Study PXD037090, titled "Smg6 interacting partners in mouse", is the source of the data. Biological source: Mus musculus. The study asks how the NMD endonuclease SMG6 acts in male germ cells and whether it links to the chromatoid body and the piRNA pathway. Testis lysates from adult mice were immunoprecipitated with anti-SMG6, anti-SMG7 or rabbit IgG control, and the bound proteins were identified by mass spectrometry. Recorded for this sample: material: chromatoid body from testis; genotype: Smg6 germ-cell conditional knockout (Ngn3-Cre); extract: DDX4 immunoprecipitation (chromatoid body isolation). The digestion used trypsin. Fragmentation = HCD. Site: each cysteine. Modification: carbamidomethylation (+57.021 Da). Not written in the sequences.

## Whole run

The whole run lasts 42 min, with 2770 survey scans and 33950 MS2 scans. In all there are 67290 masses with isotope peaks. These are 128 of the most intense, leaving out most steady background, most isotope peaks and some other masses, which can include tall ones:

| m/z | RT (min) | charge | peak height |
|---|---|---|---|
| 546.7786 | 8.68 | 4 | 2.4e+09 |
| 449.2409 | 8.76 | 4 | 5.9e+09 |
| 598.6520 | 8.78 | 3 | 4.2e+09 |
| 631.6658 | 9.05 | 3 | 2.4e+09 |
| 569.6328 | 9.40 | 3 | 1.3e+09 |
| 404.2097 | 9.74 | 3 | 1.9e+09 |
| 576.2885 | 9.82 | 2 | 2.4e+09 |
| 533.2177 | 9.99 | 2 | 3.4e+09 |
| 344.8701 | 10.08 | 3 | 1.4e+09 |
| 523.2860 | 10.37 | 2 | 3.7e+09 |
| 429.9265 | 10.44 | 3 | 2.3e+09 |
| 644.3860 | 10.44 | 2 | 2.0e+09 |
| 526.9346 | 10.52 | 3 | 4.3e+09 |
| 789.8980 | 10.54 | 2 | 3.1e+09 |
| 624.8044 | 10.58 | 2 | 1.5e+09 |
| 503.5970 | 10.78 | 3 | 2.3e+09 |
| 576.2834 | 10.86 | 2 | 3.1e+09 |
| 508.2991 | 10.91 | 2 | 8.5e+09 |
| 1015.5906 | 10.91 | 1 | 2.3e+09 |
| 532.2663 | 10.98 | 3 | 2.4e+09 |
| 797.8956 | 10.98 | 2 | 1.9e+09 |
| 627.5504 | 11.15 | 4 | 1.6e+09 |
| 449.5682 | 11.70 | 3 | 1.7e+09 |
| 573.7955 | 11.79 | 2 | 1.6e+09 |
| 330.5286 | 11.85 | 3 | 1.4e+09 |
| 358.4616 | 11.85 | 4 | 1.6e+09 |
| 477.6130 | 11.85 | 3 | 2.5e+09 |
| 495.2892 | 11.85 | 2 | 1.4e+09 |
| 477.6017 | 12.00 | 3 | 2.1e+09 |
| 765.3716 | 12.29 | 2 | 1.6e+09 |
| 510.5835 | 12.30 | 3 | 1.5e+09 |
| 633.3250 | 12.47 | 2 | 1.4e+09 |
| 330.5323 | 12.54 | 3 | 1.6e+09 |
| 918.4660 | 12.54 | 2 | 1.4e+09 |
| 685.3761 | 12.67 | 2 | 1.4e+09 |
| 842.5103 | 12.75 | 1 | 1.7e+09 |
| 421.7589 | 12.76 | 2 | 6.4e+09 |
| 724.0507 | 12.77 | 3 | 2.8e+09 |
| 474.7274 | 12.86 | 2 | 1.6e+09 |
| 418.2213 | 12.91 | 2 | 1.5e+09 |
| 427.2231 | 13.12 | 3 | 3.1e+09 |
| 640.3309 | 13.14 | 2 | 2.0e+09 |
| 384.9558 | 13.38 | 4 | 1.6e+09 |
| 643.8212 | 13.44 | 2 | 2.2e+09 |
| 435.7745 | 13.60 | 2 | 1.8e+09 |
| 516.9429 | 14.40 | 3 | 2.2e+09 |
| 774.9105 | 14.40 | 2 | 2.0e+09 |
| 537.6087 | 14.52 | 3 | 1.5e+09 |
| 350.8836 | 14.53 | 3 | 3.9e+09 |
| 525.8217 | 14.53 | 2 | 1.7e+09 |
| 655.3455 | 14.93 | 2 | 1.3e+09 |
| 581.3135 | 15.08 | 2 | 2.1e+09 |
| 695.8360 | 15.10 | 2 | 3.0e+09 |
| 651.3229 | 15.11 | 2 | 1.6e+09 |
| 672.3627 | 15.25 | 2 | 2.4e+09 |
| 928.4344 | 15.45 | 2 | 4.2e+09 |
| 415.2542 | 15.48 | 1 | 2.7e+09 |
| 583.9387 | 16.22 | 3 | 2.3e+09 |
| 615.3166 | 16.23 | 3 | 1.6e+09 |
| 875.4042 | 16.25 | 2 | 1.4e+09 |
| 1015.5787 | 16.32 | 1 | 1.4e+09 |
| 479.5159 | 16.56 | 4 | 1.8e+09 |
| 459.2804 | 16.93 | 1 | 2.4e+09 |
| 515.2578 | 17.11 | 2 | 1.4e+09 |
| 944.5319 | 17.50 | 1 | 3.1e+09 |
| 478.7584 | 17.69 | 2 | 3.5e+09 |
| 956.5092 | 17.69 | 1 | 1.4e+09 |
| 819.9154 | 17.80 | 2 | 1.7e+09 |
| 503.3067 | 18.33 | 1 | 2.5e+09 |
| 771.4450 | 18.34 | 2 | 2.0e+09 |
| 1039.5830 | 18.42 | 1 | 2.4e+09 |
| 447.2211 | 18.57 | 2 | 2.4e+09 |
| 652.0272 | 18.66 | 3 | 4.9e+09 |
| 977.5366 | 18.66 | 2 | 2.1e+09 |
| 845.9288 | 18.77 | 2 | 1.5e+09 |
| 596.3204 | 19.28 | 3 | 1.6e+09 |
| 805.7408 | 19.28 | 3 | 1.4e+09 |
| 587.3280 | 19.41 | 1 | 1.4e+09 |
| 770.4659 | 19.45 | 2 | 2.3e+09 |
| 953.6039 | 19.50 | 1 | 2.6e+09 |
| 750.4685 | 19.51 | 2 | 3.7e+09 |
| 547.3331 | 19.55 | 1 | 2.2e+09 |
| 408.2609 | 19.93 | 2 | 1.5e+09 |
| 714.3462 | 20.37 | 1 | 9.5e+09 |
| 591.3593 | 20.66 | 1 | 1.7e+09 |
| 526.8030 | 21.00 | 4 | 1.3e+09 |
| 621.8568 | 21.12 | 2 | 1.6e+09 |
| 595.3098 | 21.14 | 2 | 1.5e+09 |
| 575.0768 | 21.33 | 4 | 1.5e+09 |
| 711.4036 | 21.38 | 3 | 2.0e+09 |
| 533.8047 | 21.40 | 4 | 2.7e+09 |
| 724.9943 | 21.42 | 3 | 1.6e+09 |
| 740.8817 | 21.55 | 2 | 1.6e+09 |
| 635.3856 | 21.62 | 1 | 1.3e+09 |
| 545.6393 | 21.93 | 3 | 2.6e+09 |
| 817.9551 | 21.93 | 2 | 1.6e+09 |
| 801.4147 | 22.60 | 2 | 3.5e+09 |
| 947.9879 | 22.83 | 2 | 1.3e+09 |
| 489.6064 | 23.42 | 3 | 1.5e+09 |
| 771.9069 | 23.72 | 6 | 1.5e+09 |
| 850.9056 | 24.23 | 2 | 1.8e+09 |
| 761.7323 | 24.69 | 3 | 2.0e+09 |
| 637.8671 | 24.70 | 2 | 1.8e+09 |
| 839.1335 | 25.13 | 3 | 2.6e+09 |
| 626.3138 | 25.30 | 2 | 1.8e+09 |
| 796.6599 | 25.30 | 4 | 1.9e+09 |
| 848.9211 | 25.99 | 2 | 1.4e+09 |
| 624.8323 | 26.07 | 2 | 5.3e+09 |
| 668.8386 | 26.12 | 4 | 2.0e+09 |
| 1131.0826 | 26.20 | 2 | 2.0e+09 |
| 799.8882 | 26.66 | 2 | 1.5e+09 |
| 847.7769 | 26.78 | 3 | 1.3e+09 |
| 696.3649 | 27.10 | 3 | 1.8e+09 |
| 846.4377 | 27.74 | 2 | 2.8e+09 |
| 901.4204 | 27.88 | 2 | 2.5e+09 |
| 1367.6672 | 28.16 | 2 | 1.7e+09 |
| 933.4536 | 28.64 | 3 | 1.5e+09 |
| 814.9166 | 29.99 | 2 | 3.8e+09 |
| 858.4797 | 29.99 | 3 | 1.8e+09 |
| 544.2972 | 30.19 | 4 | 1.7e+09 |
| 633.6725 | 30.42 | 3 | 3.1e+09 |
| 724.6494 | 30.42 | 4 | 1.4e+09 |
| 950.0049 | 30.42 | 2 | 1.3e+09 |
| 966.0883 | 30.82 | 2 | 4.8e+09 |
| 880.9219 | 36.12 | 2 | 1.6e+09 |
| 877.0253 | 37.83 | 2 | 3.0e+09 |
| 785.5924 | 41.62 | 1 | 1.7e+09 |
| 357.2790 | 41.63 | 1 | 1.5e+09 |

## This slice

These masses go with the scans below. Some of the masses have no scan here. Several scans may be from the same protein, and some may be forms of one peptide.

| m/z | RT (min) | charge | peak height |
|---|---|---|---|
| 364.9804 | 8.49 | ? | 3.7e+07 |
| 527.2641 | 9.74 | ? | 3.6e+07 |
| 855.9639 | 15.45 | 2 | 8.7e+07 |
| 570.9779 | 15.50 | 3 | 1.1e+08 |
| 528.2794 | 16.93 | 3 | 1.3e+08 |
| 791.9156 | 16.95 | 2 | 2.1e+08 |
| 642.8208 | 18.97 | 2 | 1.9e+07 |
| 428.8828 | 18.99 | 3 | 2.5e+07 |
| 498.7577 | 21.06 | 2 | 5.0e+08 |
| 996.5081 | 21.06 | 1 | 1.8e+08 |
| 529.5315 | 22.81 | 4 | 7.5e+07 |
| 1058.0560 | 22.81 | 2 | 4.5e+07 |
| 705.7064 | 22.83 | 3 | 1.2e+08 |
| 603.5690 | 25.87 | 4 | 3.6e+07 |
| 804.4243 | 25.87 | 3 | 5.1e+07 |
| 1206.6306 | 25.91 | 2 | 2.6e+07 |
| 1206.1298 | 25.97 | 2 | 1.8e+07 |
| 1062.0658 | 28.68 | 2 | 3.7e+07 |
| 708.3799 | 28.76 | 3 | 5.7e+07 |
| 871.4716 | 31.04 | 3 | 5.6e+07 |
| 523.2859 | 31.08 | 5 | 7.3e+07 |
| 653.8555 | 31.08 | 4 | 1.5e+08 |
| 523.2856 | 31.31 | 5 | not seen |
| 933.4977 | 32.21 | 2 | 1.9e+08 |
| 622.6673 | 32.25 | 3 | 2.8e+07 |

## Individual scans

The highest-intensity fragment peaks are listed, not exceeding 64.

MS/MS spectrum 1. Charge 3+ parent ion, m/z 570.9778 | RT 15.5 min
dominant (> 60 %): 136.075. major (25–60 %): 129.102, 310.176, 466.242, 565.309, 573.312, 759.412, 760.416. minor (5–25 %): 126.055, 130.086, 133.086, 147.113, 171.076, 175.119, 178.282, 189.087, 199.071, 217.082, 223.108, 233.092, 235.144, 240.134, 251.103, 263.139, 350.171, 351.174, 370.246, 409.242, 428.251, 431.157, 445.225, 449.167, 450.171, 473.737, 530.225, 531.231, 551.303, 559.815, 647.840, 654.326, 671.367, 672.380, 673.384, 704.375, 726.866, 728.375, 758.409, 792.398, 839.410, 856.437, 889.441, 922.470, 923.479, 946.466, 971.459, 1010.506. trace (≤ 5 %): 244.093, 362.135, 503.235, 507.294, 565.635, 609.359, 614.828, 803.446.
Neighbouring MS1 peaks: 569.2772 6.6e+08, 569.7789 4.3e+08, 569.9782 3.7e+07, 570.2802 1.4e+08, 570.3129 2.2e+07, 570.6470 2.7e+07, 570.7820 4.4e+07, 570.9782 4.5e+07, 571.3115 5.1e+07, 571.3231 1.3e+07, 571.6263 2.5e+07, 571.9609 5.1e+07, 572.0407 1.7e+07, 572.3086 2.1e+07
Interpreted peaks:
136.075: imm Y
466.242: y4
565.309: y5
728.375: y6
856.437: y7
175.119: y1
839.410: y7-NH3
428.251: b7(2+)
971.459: y8
726.866: y12-NH3(2+)
370.246: b3
614.828: b10-NH3(2+)
Sequence: KIQKEIDQYVGFSR (0.99)
From: Steroid 17-alpha-hydroxylase/17,20 lyase (Cyp17a1, P27786)

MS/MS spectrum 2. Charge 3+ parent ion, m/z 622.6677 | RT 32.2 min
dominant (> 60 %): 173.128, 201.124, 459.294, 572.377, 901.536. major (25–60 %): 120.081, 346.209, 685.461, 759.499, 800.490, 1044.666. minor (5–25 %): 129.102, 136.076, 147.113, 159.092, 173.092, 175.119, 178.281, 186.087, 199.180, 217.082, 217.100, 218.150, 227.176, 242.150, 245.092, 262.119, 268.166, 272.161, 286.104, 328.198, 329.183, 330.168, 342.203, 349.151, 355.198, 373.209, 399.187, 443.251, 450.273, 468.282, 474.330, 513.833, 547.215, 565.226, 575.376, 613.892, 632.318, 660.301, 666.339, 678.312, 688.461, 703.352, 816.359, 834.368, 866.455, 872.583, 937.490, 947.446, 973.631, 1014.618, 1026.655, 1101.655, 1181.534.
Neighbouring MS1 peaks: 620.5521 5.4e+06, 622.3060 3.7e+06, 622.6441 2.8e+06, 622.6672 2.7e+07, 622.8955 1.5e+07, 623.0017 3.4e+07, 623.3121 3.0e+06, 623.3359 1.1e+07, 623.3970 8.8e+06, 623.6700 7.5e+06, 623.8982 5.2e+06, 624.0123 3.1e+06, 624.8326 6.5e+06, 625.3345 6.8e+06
Interpreted peaks:
572.377: y5
459.294: y4
201.124: y2-NH3
901.536: y8
800.490: y7
120.081: imm F
685.461: y6
346.209: y3
262.119: b2
218.150: y2
328.198: y3-H2O
217.082: internal SE
147.113: y1
834.368: b8-H2O
329.183: y3-NH3
129.102: y1-H2O
1181.534: b11
245.092: b2-NH3
199.180: internal IL-CO
330.168: internal ESL
678.312: b6
565.226: b5
227.176: internal IL
660.301: b6-H2O
443.251: internal LTDI
349.151: b3
242.150: internal IQ
547.215: b5-H2O
342.203: internal DIL
1101.655: y10
947.446: b9-H2O
1014.618: y9
Sequence: FNSESLSSLTDILIQAK (0.99)
From: Steroid 17-alpha-hydroxylase/17,20 lyase (Cyp17a1, P27786)
Probably mixed in: SIATLAITTLLK, 2+, precursor 622.90. Ions: b3 272.161, b4 373.209, y4 474.330, y5 575.376, y6 688.461, y7 759.499, y8 872.583, y9 973.631, y10 1044.666

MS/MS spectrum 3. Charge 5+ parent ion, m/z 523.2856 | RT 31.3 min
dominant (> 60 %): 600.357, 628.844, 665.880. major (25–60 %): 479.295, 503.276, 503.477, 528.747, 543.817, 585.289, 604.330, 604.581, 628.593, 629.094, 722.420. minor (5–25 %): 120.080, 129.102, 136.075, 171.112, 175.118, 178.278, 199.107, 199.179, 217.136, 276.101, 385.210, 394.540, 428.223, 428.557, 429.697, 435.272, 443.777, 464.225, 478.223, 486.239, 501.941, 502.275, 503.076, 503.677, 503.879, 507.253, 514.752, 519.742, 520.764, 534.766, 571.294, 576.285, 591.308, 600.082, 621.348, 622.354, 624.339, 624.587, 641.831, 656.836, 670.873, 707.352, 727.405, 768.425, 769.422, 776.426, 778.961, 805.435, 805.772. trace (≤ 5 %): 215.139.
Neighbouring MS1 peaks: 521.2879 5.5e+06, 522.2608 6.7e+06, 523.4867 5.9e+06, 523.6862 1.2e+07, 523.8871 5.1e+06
Interpreted peaks:
665.880: y11(2+)
600.357: y10(2+)
543.817: y9(2+)
479.295: y8(2+)
503.276: y21(5+) 13C
722.420: y12(2+)
528.747: b9(2+)
585.289: b10(2+)
503.477: y21(5+) 13C2
503.076: y21(5+)
641.831: b11(2+)
805.772: y20(3+) 13C
503.677: y21(5+) 13C3
120.080: imm F
171.112: a2
805.435: y20(3+)
519.742: b9-H2O(2+)
175.118: y1
776.426: y19(3+)
727.405: y18(3+)
199.107: b2
576.285: b15(3+)
443.777: y7(2+)
707.352: b12(2+)
428.557: b11(3+) 13C
428.223: b11(3+)
778.961: y13(2+)
215.139: internal TI
Sequence: TPSFNDRTHLLMLEATIREVLR (0.99)
From: Steroid 17-alpha-hydroxylase/17,20 lyase (Cyp17a1, P27786)

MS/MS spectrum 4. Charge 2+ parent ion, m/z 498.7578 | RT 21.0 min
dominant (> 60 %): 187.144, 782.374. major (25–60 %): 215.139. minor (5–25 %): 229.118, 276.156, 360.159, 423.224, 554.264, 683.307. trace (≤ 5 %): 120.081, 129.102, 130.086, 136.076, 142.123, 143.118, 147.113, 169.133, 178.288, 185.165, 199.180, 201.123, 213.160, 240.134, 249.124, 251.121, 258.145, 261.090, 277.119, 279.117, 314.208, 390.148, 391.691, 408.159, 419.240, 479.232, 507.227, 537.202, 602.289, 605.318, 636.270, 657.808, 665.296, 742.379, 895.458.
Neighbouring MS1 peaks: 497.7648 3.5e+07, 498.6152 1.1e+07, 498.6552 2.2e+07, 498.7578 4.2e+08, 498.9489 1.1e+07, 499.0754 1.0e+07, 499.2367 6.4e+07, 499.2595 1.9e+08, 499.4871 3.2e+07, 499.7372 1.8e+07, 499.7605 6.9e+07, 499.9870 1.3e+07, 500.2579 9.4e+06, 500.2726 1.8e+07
Interpreted peaks:
187.144: a2
782.374: y6
215.139: b2
683.307: y5
554.264: y4
423.224: y3
276.156: y2
229.118: internal VE
360.159: internal VEM
120.081: imm F
895.458: y7
665.296: y5-H2O
258.145: y2-H2O
147.113: y1
129.102: y1-H2O
408.159: internal EMF
277.119: internal FE
185.165: internal LV-CO
507.227: internal VEMF
201.123: internal VE-CO
314.208: b3
391.691: y6(2+)
537.202: internal EMFE
279.117: internal MF
249.124: internal FE-CO
130.086: y1-NH3
261.090: internal EM
213.160: internal LV
390.148: internal EMF-H2O
251.121: internal MF-CO
Sequence: TLVEMFEK (0.99)
From: Steroid 17-alpha-hydroxylase/17,20 lyase (Cyp17a1, P27786)

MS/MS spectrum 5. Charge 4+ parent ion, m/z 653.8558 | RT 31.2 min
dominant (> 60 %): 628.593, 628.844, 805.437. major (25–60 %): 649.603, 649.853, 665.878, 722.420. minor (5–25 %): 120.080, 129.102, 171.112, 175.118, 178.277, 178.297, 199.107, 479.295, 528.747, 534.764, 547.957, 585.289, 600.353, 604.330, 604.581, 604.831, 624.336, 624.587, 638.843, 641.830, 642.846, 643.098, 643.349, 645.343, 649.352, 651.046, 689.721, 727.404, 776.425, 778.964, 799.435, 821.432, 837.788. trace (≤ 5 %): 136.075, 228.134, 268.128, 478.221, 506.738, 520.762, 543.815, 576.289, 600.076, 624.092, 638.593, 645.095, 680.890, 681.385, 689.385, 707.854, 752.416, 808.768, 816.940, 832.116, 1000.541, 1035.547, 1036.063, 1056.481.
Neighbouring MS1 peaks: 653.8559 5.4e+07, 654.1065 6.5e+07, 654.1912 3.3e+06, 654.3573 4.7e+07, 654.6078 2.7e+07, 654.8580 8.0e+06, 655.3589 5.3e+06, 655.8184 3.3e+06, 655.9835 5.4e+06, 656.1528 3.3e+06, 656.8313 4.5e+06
Same neutral mass as scan 3, at another charge and at about the same time. Shared peaks include that scan's y9(2+), y10(2+), y11(2+), y12(2+), y13(2+), y18(3+), y19(3+) and y20(3+).
Interpreted peaks:
628.844: y21(4+) 13C
628.593: y21(4+)
805.437: y20(3+)
649.603: p-NH3(4+)
722.420: y12(2+)
649.853: p-NH3(4+) 13C
665.878: y11(2+)
776.425: y19(3+)
649.352: p-H2O(4+)
837.788: y21(3+)
727.404: y18(3+)
171.112: a2
778.964: y13(2+)
604.581: y20(4+) 13C
199.107: b2
585.289: b10(2+)
600.353: y10(2+)
604.831: y20(4+) 13C2
479.295: y8(2+)
528.747: b9(2+)
604.330: y20(4+)
651.046: y16(3+)
641.830: b11(2+)
175.118: y1
120.080: imm F
689.721: y17(3+) 13C
268.128: b3-H2O
543.815: y9(2+)
689.385: y17(3+)
576.289: b15(3+)
1056.481: b9
Sequence: TPSFNDRTHLLMLEATIREVLR (0.99)
From: Steroid 17-alpha-hydroxylase/17,20 lyase (Cyp17a1, P27786)

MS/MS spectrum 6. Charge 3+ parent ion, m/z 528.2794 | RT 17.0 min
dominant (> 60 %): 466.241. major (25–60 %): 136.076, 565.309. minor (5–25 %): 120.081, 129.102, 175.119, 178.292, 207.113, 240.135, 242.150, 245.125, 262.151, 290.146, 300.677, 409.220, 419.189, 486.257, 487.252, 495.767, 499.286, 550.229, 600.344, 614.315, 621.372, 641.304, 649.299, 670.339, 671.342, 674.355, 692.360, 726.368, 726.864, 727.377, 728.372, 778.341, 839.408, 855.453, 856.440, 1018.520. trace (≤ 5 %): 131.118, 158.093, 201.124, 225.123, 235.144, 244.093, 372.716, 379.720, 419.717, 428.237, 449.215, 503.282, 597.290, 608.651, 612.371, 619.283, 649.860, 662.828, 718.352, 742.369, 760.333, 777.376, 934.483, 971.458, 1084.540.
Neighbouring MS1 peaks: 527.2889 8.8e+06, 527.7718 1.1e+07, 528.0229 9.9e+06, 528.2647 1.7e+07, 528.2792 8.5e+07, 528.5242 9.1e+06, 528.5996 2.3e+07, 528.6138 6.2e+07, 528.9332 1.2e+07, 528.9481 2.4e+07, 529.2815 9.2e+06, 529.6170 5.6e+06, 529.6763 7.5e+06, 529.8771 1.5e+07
Against scan 1, this peptide measures about 128.10 Da lighter. Shared peaks include scan 1's y1, y4, y5, y6 and y8. Shifted by that mass: scan 1's b3 to 242.150 (b2 here).
Interpreted peaks:
466.241: y4
565.309: y5
136.076: imm Y
728.372: y6
175.119: y1
671.342: y11(2+)
726.864: y12-NH3(2+)
855.453: b7
242.150: b2
409.220: y3
726.368: y12-H2O(2+)
839.408: y7-NH3
1018.520: b8
120.081: imm F
499.286: b4
245.125: y2-NH3
486.257: internal KEID
262.151: y2
225.123: b2-NH3
971.458: y8
244.093: internal DQ
419.717: b7-NH3(2+)
662.828: y11-NH3(2+)
158.093: y1-NH3
1084.540: y9
428.237: b7(2+)
449.215: y4-NH3
612.371: b5
Sequence: IQKEIDQYVGFSR (0.99)
From: Steroid 17-alpha-hydroxylase/17,20 lyase (Cyp17a1, P27786)

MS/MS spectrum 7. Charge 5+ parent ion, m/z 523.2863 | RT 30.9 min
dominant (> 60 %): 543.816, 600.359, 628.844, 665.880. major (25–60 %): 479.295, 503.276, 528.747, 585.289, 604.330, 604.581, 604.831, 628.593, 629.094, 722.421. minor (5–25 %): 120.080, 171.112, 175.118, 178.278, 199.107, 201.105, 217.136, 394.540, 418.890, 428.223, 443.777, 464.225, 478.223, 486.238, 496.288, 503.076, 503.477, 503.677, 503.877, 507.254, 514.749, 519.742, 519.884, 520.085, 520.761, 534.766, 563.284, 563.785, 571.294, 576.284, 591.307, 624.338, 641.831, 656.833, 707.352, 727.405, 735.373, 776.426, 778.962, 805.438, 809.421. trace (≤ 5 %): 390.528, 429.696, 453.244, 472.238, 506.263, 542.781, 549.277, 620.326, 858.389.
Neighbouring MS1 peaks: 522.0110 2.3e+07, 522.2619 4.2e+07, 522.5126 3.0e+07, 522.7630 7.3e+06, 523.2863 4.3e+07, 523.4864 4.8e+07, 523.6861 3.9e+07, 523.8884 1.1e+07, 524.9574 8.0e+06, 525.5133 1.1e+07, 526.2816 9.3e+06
Same neutral mass as scan 5, in a different charge state and at about the same time. Recurring here: that scan's y9(2+), y10(2+), y11(2+), y12(2+), y13(2+), y18(3+), y19(3+) and y20(3+).
Interpreted peaks:
665.880: y11(2+)
600.359: y10(2+)
543.816: y9(2+)
503.276: y21(5+) 13C
722.421: y12(2+)
479.295: y8(2+)
528.747: b9(2+)
585.289: b10(2+)
503.076: y21(5+)
503.477: y21(5+) 13C2
641.831: b11(2+)
503.677: y21(5+) 13C3
805.438: y20(3+)
171.112: a2
776.426: y19(3+)
175.118: y1
519.742: b9-H2O(2+)
707.352: b12(2+)
443.777: y7(2+)
727.405: y18(3+)
120.080: imm F
778.962: y13(2+)
519.884: p-NH3(5+)
428.223: b11(3+)
199.107: b2
520.085: p-NH3(5+) 13C
390.528: b10(3+)
Sequence: TPSFNDRTHLLMLEATIREVLR (0.99)
From: Steroid 17-alpha-hydroxylase/17,20 lyase (Cyp17a1, P27786)

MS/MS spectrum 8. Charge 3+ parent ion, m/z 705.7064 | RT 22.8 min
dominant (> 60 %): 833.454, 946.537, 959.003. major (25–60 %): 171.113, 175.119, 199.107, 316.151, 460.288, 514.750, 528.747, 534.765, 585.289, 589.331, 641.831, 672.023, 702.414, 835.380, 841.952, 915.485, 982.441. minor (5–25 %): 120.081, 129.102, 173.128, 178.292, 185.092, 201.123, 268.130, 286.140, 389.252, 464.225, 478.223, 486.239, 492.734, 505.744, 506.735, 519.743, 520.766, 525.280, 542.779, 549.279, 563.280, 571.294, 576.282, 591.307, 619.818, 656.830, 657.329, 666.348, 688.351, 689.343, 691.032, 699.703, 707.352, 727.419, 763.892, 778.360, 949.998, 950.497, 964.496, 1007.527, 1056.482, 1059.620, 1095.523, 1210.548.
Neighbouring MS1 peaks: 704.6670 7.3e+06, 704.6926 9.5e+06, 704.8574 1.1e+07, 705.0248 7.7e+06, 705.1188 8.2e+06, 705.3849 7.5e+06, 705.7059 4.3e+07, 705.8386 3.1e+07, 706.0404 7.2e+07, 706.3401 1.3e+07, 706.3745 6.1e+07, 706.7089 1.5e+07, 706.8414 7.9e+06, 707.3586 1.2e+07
Compared with scan 3, this peptide measures about 497.29 Da lighter. Recurring here: scan 3's b2, b9(2+), b10(2+), b11(2+), b12(2+) and y1.
Interpreted peaks:
959.003: y16(2+)
833.454: y7
946.537: y8
702.414: y6
528.747: b9(2+)
589.331: y5
585.289: b10(2+)
672.023: y17(3+)
915.485: y15(2+)
641.831: b11(2+)
171.113: a2
460.288: y4
841.952: y14(2+)
175.119: y1
199.107: b2
727.419: y12(2+)
1059.620: y9
1007.527: y17(2+)
707.352: b12(2+)
950.497: y16-NH3(2+)
699.703: p-H2O(3+)
1056.482: b9
120.081: imm F
519.743: b9-H2O(2+)
949.998: y16-H2O(2+)
268.130: b3-H2O
286.140: b3
576.282: b10-H2O(2+)
389.252: y3
185.092: internal PS
763.892: b13(2+)
Sequence: TPSFNDRTHLLMLEATIR (0.99)
From: Steroid 17-alpha-hydroxylase/17,20 lyase (Cyp17a1, P27786)
Probably mixed in: SLDLFGCEVTNR, 2+, precursor 705.84. Ions: b2 201.123, b3 316.151, y8 982.441, y9 1095.523, y10 1210.548

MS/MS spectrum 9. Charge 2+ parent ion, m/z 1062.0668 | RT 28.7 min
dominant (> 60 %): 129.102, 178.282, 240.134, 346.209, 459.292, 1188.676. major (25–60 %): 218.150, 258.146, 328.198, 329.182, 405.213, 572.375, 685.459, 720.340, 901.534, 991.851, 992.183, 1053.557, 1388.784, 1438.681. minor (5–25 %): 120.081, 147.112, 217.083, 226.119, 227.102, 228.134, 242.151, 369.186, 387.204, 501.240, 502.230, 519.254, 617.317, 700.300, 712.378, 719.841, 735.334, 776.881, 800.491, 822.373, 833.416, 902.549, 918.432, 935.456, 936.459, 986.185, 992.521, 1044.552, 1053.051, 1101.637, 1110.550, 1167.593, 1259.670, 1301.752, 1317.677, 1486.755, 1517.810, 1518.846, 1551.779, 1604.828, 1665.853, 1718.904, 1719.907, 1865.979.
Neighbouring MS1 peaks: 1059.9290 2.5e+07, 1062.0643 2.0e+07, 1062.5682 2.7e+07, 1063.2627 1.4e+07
Against scan 2, the neutral mass is about 257.14 Da heavier. The peaks in common include scan 2's y2, y3, y4, y5, y6, y7, y8 and y10. Moved by the same mass: that scan's b2 to 519.254 (b4 here), b5 to 822.373 (b7 here), b6 to 935.456 (b8 here), b11 to 1438.681 (b13 here).
Interpreted peaks:
129.102: y1-H2O
346.209: y3
459.292: y4
1188.676: y11
240.134: b2-H2O
1053.557: p-NH3(2+)
572.375: y5
329.182: y3-NH3
1388.784: y13
328.198: y3-H2O
405.213: b3
218.150: y2
1438.681: b13
720.340: b13(2+) 13C
685.459: y6
258.146: b2
901.534: y8
1101.637: y10
719.841: b13(2+)
1719.907: y16 13C
147.112: y1
1053.051: p-H2O(2+)
1865.979: y17
120.081: imm F
735.334: b6
1301.752: y12
1718.904: y16
822.373: b7
387.204: b3-H2O
502.230: b4-NH3
800.491: y7
936.459: b8 13C
501.240: b4-H2O
242.151: internal IQ
918.432: b8-NH3
1551.779: b14
935.456: b8
519.254: b4
217.083: internal SE
Sequence: EKFNSESLSSLTDILIQAK (0.99)
From: Steroid 17-alpha-hydroxylase/17,20 lyase (Cyp17a1, P27786)

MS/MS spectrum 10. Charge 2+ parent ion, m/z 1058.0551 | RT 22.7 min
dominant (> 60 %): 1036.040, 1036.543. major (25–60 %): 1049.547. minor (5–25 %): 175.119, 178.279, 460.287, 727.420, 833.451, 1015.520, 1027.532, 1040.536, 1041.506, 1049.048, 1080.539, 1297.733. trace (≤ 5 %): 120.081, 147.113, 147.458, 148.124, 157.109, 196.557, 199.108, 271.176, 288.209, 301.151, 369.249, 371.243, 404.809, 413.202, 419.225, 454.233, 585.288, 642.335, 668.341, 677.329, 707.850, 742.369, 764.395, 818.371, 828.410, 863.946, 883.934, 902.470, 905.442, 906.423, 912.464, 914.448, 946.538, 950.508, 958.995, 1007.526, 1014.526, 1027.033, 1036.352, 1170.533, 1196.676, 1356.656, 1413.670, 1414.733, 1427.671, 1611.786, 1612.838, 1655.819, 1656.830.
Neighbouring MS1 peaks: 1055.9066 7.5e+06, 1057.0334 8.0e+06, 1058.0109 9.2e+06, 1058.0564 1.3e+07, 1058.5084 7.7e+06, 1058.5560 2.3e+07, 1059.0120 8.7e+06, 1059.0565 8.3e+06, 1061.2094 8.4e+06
Same neutral mass as scan 8, at another charge and at about the same time. Shared peaks include scan 8's b10(2+), y1, y4, y7, y8, y12(2+), y16(2+) and y17(2+).
Interpreted peaks:
1049.547: p-NH3(2+)
727.420: y12(2+)
1049.048: p-H2O(2+)
175.119: y1
460.287: y4
1297.733: y11
833.451: y7
958.995: y16(2+)
1196.676: y10
946.538: y8
905.442: b16-H2O(2+)
1007.526: y17(2+)
1656.830: b14 13C
828.410: b14(2+)
818.371: b7
1655.819: b14
585.288: b10(2+)
914.448: b16(2+)
1413.670: b12
950.508: y16-NH3(2+)
371.243: y3-H2O
199.108: b2
288.209: y2
271.176: y2-NH3
863.946: b15(2+)
157.109: y1-H2O
120.081: imm F
Sequence: TPSFNDRTHLLMLEATIR (0.99)
From: Steroid 17-alpha-hydroxylase/17,20 lyase (Cyp17a1, P27786)

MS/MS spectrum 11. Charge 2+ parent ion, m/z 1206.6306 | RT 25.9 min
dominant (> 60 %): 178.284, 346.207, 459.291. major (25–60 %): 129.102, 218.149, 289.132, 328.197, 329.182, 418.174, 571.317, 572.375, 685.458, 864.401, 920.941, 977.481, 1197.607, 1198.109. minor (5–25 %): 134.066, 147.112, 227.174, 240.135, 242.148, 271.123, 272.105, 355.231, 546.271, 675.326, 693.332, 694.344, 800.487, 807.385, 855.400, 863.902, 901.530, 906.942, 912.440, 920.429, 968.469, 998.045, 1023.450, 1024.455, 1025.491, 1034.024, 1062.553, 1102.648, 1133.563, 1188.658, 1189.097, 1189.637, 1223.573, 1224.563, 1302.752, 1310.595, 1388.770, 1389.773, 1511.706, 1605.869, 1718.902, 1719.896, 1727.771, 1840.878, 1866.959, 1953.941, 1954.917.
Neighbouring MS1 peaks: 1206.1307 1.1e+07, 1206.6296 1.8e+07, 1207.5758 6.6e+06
Relative to scan 9, the neutral mass is about 289.13 Da heavier. The peaks in common include that scan's y1, y2, y3, y4, y5, y6, y7 and y8. Shifted by that mass, divided by the ion's charge: that scan's b8 to 1224.563 (b10 here), b13(2+) to 864.401 (b15(2+) here), b14 to 1840.878 (b16 here).
Interpreted peaks:
346.207: y3
459.291: y4
1198.109: p-NH3(2+)
864.401: b15(2+)
328.197: y3-H2O
418.174: b3
329.182: y3-NH3
129.102: y1-H2O
572.375: y5
1197.607: p-H2O(2+)
218.149: y2
977.481: b17(2+)
920.941: b16(2+)
685.458: y6
289.132: b2
546.271: b4
1719.896: y16
675.326: b5-H2O
1224.563: b10
1953.941: b17
693.332: b5
1866.959: y17
147.112: y1
901.530: y8
1511.706: b13
272.105: b2-NH3
1727.771: b15
271.123: b2-H2O
1840.878: b16
998.045: y18(2+)
227.174: internal IL
1062.553: y19(2+)
1034.024: b18(2+)
968.469: b17-H2O(2+)
355.231: internal LIQ
1133.563: b20(2+)
800.487: y7
242.148: internal IQ
1025.491: b18-NH3(2+)
Sequence: CKEKFN[+0.9840]SESLSSLTDILIQAK (0.90)
From: Steroid 17-alpha-hydroxylase/17,20 lyase (Cyp17a1, P27786)

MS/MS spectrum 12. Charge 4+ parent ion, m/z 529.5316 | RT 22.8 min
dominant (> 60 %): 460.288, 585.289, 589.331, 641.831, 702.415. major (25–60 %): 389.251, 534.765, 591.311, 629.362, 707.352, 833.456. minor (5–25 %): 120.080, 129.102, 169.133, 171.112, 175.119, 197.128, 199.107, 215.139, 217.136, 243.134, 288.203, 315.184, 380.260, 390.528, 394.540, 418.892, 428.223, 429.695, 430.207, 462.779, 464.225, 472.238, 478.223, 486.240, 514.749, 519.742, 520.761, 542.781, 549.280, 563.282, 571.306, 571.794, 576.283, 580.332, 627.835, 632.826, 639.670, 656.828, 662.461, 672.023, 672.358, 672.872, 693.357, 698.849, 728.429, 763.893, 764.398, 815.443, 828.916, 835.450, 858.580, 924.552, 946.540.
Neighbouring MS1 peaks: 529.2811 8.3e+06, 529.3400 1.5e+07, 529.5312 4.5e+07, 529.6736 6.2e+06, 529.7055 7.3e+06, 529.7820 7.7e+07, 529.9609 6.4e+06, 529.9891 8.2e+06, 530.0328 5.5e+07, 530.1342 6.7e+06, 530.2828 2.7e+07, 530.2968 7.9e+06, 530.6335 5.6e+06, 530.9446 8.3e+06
The same neutral mass as scan 8, in a different charge state and at about the same time. The peaks in common include that scan's y1, y3, y4, y5, y6, y7, y8 and y17(3+).
Interpreted peaks:
589.331: y5
641.831: b11(2+)
585.289: b10(2+)
460.288: y4
702.415: y6
707.352: b12(2+)
833.456: y7
389.251: y3
428.223: b11(3+)
175.119: y1
672.358: y17(3+) 13C
197.128: internal TI-H2O
519.742: b9-H2O(2+)
672.023: y17(3+)
215.139: internal TI
171.112: a2
764.398: b13(2+) 13C
632.826: b11-H2O(2+)
288.203: y2
120.080: imm F
199.107: b2
390.528: b10(3+)
763.893: b13(2+)
946.540: y8
243.134: internal LE
639.670: y16(3+)
815.443: y7-H2O
Sequence: TPSFNDRTHLLMLEATIR (0.99)
From: Steroid 17-alpha-hydroxylase/17,20 lyase (Cyp17a1, P27786)

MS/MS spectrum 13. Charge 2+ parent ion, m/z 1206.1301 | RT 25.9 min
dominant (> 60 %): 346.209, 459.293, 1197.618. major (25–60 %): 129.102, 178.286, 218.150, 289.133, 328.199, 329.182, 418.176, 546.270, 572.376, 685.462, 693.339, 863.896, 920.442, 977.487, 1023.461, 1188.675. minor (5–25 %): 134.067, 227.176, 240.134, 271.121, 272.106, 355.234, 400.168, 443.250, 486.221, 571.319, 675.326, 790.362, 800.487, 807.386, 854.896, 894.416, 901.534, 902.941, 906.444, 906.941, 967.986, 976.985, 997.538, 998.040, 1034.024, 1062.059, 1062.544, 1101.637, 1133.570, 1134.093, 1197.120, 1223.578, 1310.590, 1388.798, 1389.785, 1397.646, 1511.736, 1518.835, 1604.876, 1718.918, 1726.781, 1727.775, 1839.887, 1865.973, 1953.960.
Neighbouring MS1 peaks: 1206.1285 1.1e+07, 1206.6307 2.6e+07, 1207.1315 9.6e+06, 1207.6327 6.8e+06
Against scan 11, the neutral mass is about 1.00 Da lighter. Shared peaks include scan 11's b5, y2, y3, y4, y5, y6, y7 and y8. Moved by the same mass, divided by the ion's charge: scan 11's b10 to 1223.578, b15 to 1726.781, b15(2+) to 863.896, b16 to 1839.887, b16(2+) to 920.442.
Interpreted peaks:
346.209: y3
1197.618: p-NH3(2+)
459.293: y4
329.182: y3-NH3
418.176: b3
572.376: y5
863.896: b15(2+)
129.102: y1-H2O
328.199: y3-H2O
1188.675: y11
685.462: y6
920.442: b16(2+)
218.150: y2
546.270: b4
1023.461: b8
289.133: b2
693.339: b5
1197.120: p-H2O(2+)
1223.578: b10
675.326: b5-H2O
1388.798: y13
1604.876: y15
854.896: b15-H2O(2+)
807.386: b6
901.534: y8
998.040: y18(2+) 13C
1718.918: y16
272.106: b2-NH3
1865.973: y17
1727.775: b15 13C
894.416: b7
1101.637: y10
1726.781: b15
355.234: internal LIQ
1397.646: b12
997.538: y18(2+)
1839.887: b16
443.250: internal LTDI
967.986: b17-H2O(2+)
271.121: b2-H2O
227.176: internal IL
790.362: b6-NH3
400.168: b3-H2O
1310.590: b11
800.487: y7
976.985: b17(2+)
1062.059: y19(2+)
Sequence: CKEKFNSESLSSLTDILIQAK (0.99)
From: Steroid 17-alpha-hydroxylase/17,20 lyase (Cyp17a1, P27786)

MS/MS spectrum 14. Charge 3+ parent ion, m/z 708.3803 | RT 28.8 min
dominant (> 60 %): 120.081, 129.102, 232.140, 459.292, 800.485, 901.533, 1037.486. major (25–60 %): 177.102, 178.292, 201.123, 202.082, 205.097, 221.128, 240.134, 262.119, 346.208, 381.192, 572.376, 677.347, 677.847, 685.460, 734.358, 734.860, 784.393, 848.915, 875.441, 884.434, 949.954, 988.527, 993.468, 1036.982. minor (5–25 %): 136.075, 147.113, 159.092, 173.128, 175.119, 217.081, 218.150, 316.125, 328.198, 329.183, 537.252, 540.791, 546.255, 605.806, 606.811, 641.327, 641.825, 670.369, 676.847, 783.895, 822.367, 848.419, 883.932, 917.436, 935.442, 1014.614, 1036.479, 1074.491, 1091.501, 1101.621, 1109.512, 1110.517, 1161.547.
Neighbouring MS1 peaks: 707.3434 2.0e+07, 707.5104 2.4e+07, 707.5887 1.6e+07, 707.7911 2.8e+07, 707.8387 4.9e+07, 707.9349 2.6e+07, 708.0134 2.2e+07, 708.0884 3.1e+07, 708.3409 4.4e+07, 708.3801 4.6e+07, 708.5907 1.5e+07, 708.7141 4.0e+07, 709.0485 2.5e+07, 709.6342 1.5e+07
Same neutral mass as scan 9, in a different charge state and at about the same time. Shared peaks include scan 9's y1, y2, y3, y4, y5, y6, y7 and y8.
Interpreted peaks:
901.533: y8
120.081: imm F
129.102: y1-H2O
800.485: y7
459.292: y4
572.376: y5
346.208: y3
685.460: y6
201.123: y2-NH3
240.134: b2-H2O
1091.501: b10-H2O
329.183: y3-NH3
822.367: b7
1110.517: b10 13C
218.150: y2
917.436: b8-H2O
1109.512: b10
147.113: y1
1014.614: y9
935.442: b8
328.198: y3-H2O
546.255: b10-H2O(2+)
Sequence: EKFNSESLSSLTDILIQAK (0.99)
From: Steroid 17-alpha-hydroxylase/17,20 lyase (Cyp17a1, P27786)

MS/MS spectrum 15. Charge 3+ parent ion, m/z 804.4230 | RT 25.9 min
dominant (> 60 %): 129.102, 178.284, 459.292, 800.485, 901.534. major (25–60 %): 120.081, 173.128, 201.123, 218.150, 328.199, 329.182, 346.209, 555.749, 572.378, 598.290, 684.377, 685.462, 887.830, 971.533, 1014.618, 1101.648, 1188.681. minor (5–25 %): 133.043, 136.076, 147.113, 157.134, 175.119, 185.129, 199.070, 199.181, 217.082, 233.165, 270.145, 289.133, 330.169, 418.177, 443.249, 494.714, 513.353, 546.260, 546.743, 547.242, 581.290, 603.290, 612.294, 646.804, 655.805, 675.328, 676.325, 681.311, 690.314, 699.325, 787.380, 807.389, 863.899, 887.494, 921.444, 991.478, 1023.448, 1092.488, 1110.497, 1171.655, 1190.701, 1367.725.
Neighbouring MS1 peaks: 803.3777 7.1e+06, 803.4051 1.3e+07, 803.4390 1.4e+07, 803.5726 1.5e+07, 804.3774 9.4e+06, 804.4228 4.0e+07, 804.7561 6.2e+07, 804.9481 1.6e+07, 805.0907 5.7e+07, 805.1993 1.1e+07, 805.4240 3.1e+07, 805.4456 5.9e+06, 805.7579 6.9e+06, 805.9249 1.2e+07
Same neutral mass as scan 13, at another charge and at about the same time. Recurring here: that scan's y3, y4, y5, y6, y7, y8, y10 and y11.
Interpreted peaks:
901.534: y8
129.102: y1-H2O
800.485: y7
459.292: y4
346.209: y3
1188.681: y11
1101.648: y10
572.378: y5
201.123: y2-NH3
685.462: y6
1014.618: y9
120.081: imm F
555.749: b9(2+)
329.182: y3-NH3
328.199: y3-H2O
218.150: y2
863.899: b15(2+)
547.242: b9-NH3(2+)
443.249: internal LTDI
1110.497: b9
147.113: y1
603.290: b10-H2O(2+)
690.314: b12-H2O(2+)
1171.655: y11-NH3
217.082: internal SE
418.177: b3
546.743: b9-H2O(2+)
133.043: a1
612.294: b10(2+)
289.133: b2
655.805: b11(2+)
1092.488: b9-H2O
646.804: b11-H2O(2+)
807.389: b6
699.325: b12(2+)
1023.448: b8
675.328: b5-H2O
199.070: internal SE-H2O
Sequence: CKEKFNSESLSSLTDILIQAK (0.99)
From: Steroid 17-alpha-hydroxylase/17,20 lyase (Cyp17a1, P27786)

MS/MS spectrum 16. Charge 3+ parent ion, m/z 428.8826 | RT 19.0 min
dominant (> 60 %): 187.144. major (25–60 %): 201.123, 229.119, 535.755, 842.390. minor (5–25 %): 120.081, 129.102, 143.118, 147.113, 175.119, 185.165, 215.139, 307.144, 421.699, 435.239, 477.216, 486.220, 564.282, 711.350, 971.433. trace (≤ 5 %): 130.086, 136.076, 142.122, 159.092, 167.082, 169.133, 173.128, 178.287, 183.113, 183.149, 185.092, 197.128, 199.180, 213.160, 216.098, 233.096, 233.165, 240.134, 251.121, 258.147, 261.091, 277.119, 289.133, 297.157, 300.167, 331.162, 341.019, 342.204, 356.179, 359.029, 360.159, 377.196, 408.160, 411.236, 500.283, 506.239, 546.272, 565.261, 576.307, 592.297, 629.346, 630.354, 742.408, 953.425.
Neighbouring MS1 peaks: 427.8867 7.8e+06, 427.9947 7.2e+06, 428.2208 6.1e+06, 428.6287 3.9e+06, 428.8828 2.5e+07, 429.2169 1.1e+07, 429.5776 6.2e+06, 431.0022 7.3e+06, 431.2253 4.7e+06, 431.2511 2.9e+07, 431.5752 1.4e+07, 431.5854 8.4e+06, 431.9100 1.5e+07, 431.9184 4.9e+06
Against scan 4, the neutral mass is about 288.12 Da heavier. Recurring here: that scan's b2 and y1. Moved by the same mass, divided by the ion's charge: that scan's y2 to 564.282 (y4 here), y3 to 711.350 (y5 here), y4 to 842.390 (y6 here), y5 to 971.433 (y7 here), y6(2+) to 535.755 (y8(2+) here).
Interpreted peaks:
187.144: a2
535.755: y8(2+)
229.119: internal VE
842.390: y6
201.123: internal VE-CO
711.350: y5
215.139: b2
129.102: y1-H2O
477.216: y7-H2O(2+)
120.081: imm F
971.433: y7
421.699: y6(2+)
486.220: y7(2+)
185.165: internal LV-CO
564.282: y4
307.144: y2
435.239: y3
147.113: y1
592.297: y9(2+)
213.160: internal LV
360.159: internal VEM
356.179: y5(2+)
130.086: y1-NH3
240.134: internal EK-H2O
197.128: b2-H2O
953.425: y7-H2O
233.096: internal EM-CO
277.119: internal FE
408.160: internal EMF
546.272: y4-H2O
342.204: internal LVE
289.133: y2-H2O
261.091: internal EM
258.147: internal EK
Sequence: TLVEMFEKCK (0.99)
From: Steroid 17-alpha-hydroxylase/17,20 lyase (Cyp17a1, P27786)

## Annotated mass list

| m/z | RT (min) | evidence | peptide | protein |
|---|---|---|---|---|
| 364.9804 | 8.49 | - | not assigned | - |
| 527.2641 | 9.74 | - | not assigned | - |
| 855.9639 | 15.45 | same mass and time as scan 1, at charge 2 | KIQKEIDQYVGFSR | Cyp17a1 |
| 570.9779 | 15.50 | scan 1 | KIQKEIDQYVGFSR | Cyp17a1 |
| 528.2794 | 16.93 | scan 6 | IQKEIDQYVGFSR | Cyp17a1 |
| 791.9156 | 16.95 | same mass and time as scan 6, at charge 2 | IQKEIDQYVGFSR | Cyp17a1 |
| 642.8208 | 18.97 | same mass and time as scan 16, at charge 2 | TLVEMFEKCK | Cyp17a1 |
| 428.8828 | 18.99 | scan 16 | TLVEMFEKCK | Cyp17a1 |
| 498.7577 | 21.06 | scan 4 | TLVEMFEK | Cyp17a1 |
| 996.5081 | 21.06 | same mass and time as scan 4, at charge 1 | TLVEMFEK | Cyp17a1 |
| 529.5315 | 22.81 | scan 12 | TPSFNDRTHLLMLEATIR | Cyp17a1 |
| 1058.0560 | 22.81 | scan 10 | TPSFNDRTHLLMLEATIR | Cyp17a1 |
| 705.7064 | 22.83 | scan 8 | TPSFNDRTHLLMLEATIR | Cyp17a1 |
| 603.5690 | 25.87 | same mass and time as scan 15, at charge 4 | CKEKFNSESLSSLTDILIQAK | Cyp17a1 |
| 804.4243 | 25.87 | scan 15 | CKEKFNSESLSSLTDILIQAK | Cyp17a1 |
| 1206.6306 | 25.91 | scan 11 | CKEKFN[+0.9840]SESLSSLTDILIQAK | Cyp17a1 |
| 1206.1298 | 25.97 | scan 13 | CKEKFNSESLSSLTDILIQAK | Cyp17a1 |
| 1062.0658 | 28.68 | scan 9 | EKFNSESLSSLTDILIQAK | Cyp17a1 |
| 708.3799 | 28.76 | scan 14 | EKFNSESLSSLTDILIQAK | Cyp17a1 |
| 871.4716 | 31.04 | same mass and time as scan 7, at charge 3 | TPSFNDRTHLLMLEATIREVLR | Cyp17a1 |
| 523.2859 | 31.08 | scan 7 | TPSFNDRTHLLMLEATIREVLR | Cyp17a1 |
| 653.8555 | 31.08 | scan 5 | TPSFNDRTHLLMLEATIREVLR | Cyp17a1 |
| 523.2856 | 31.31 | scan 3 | TPSFNDRTHLLMLEATIREVLR | Cyp17a1 |
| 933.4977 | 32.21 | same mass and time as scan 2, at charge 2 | FNSESLSSLTDILIQAK | Cyp17a1 |
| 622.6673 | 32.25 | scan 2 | FNSESLSSLTDILIQAK | Cyp17a1 |

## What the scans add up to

- Scans 1, 2, 3, 4, 5, 6, 7, 8, 9, 10, 11, 12, 13, 14, 15 and 16: 9 peptides of Steroid 17-alpha-hydroxylase/17,20 lyase (Cyp17a1, P27786). These scans cover residues 241-269 and 326-361 of its 507 residues.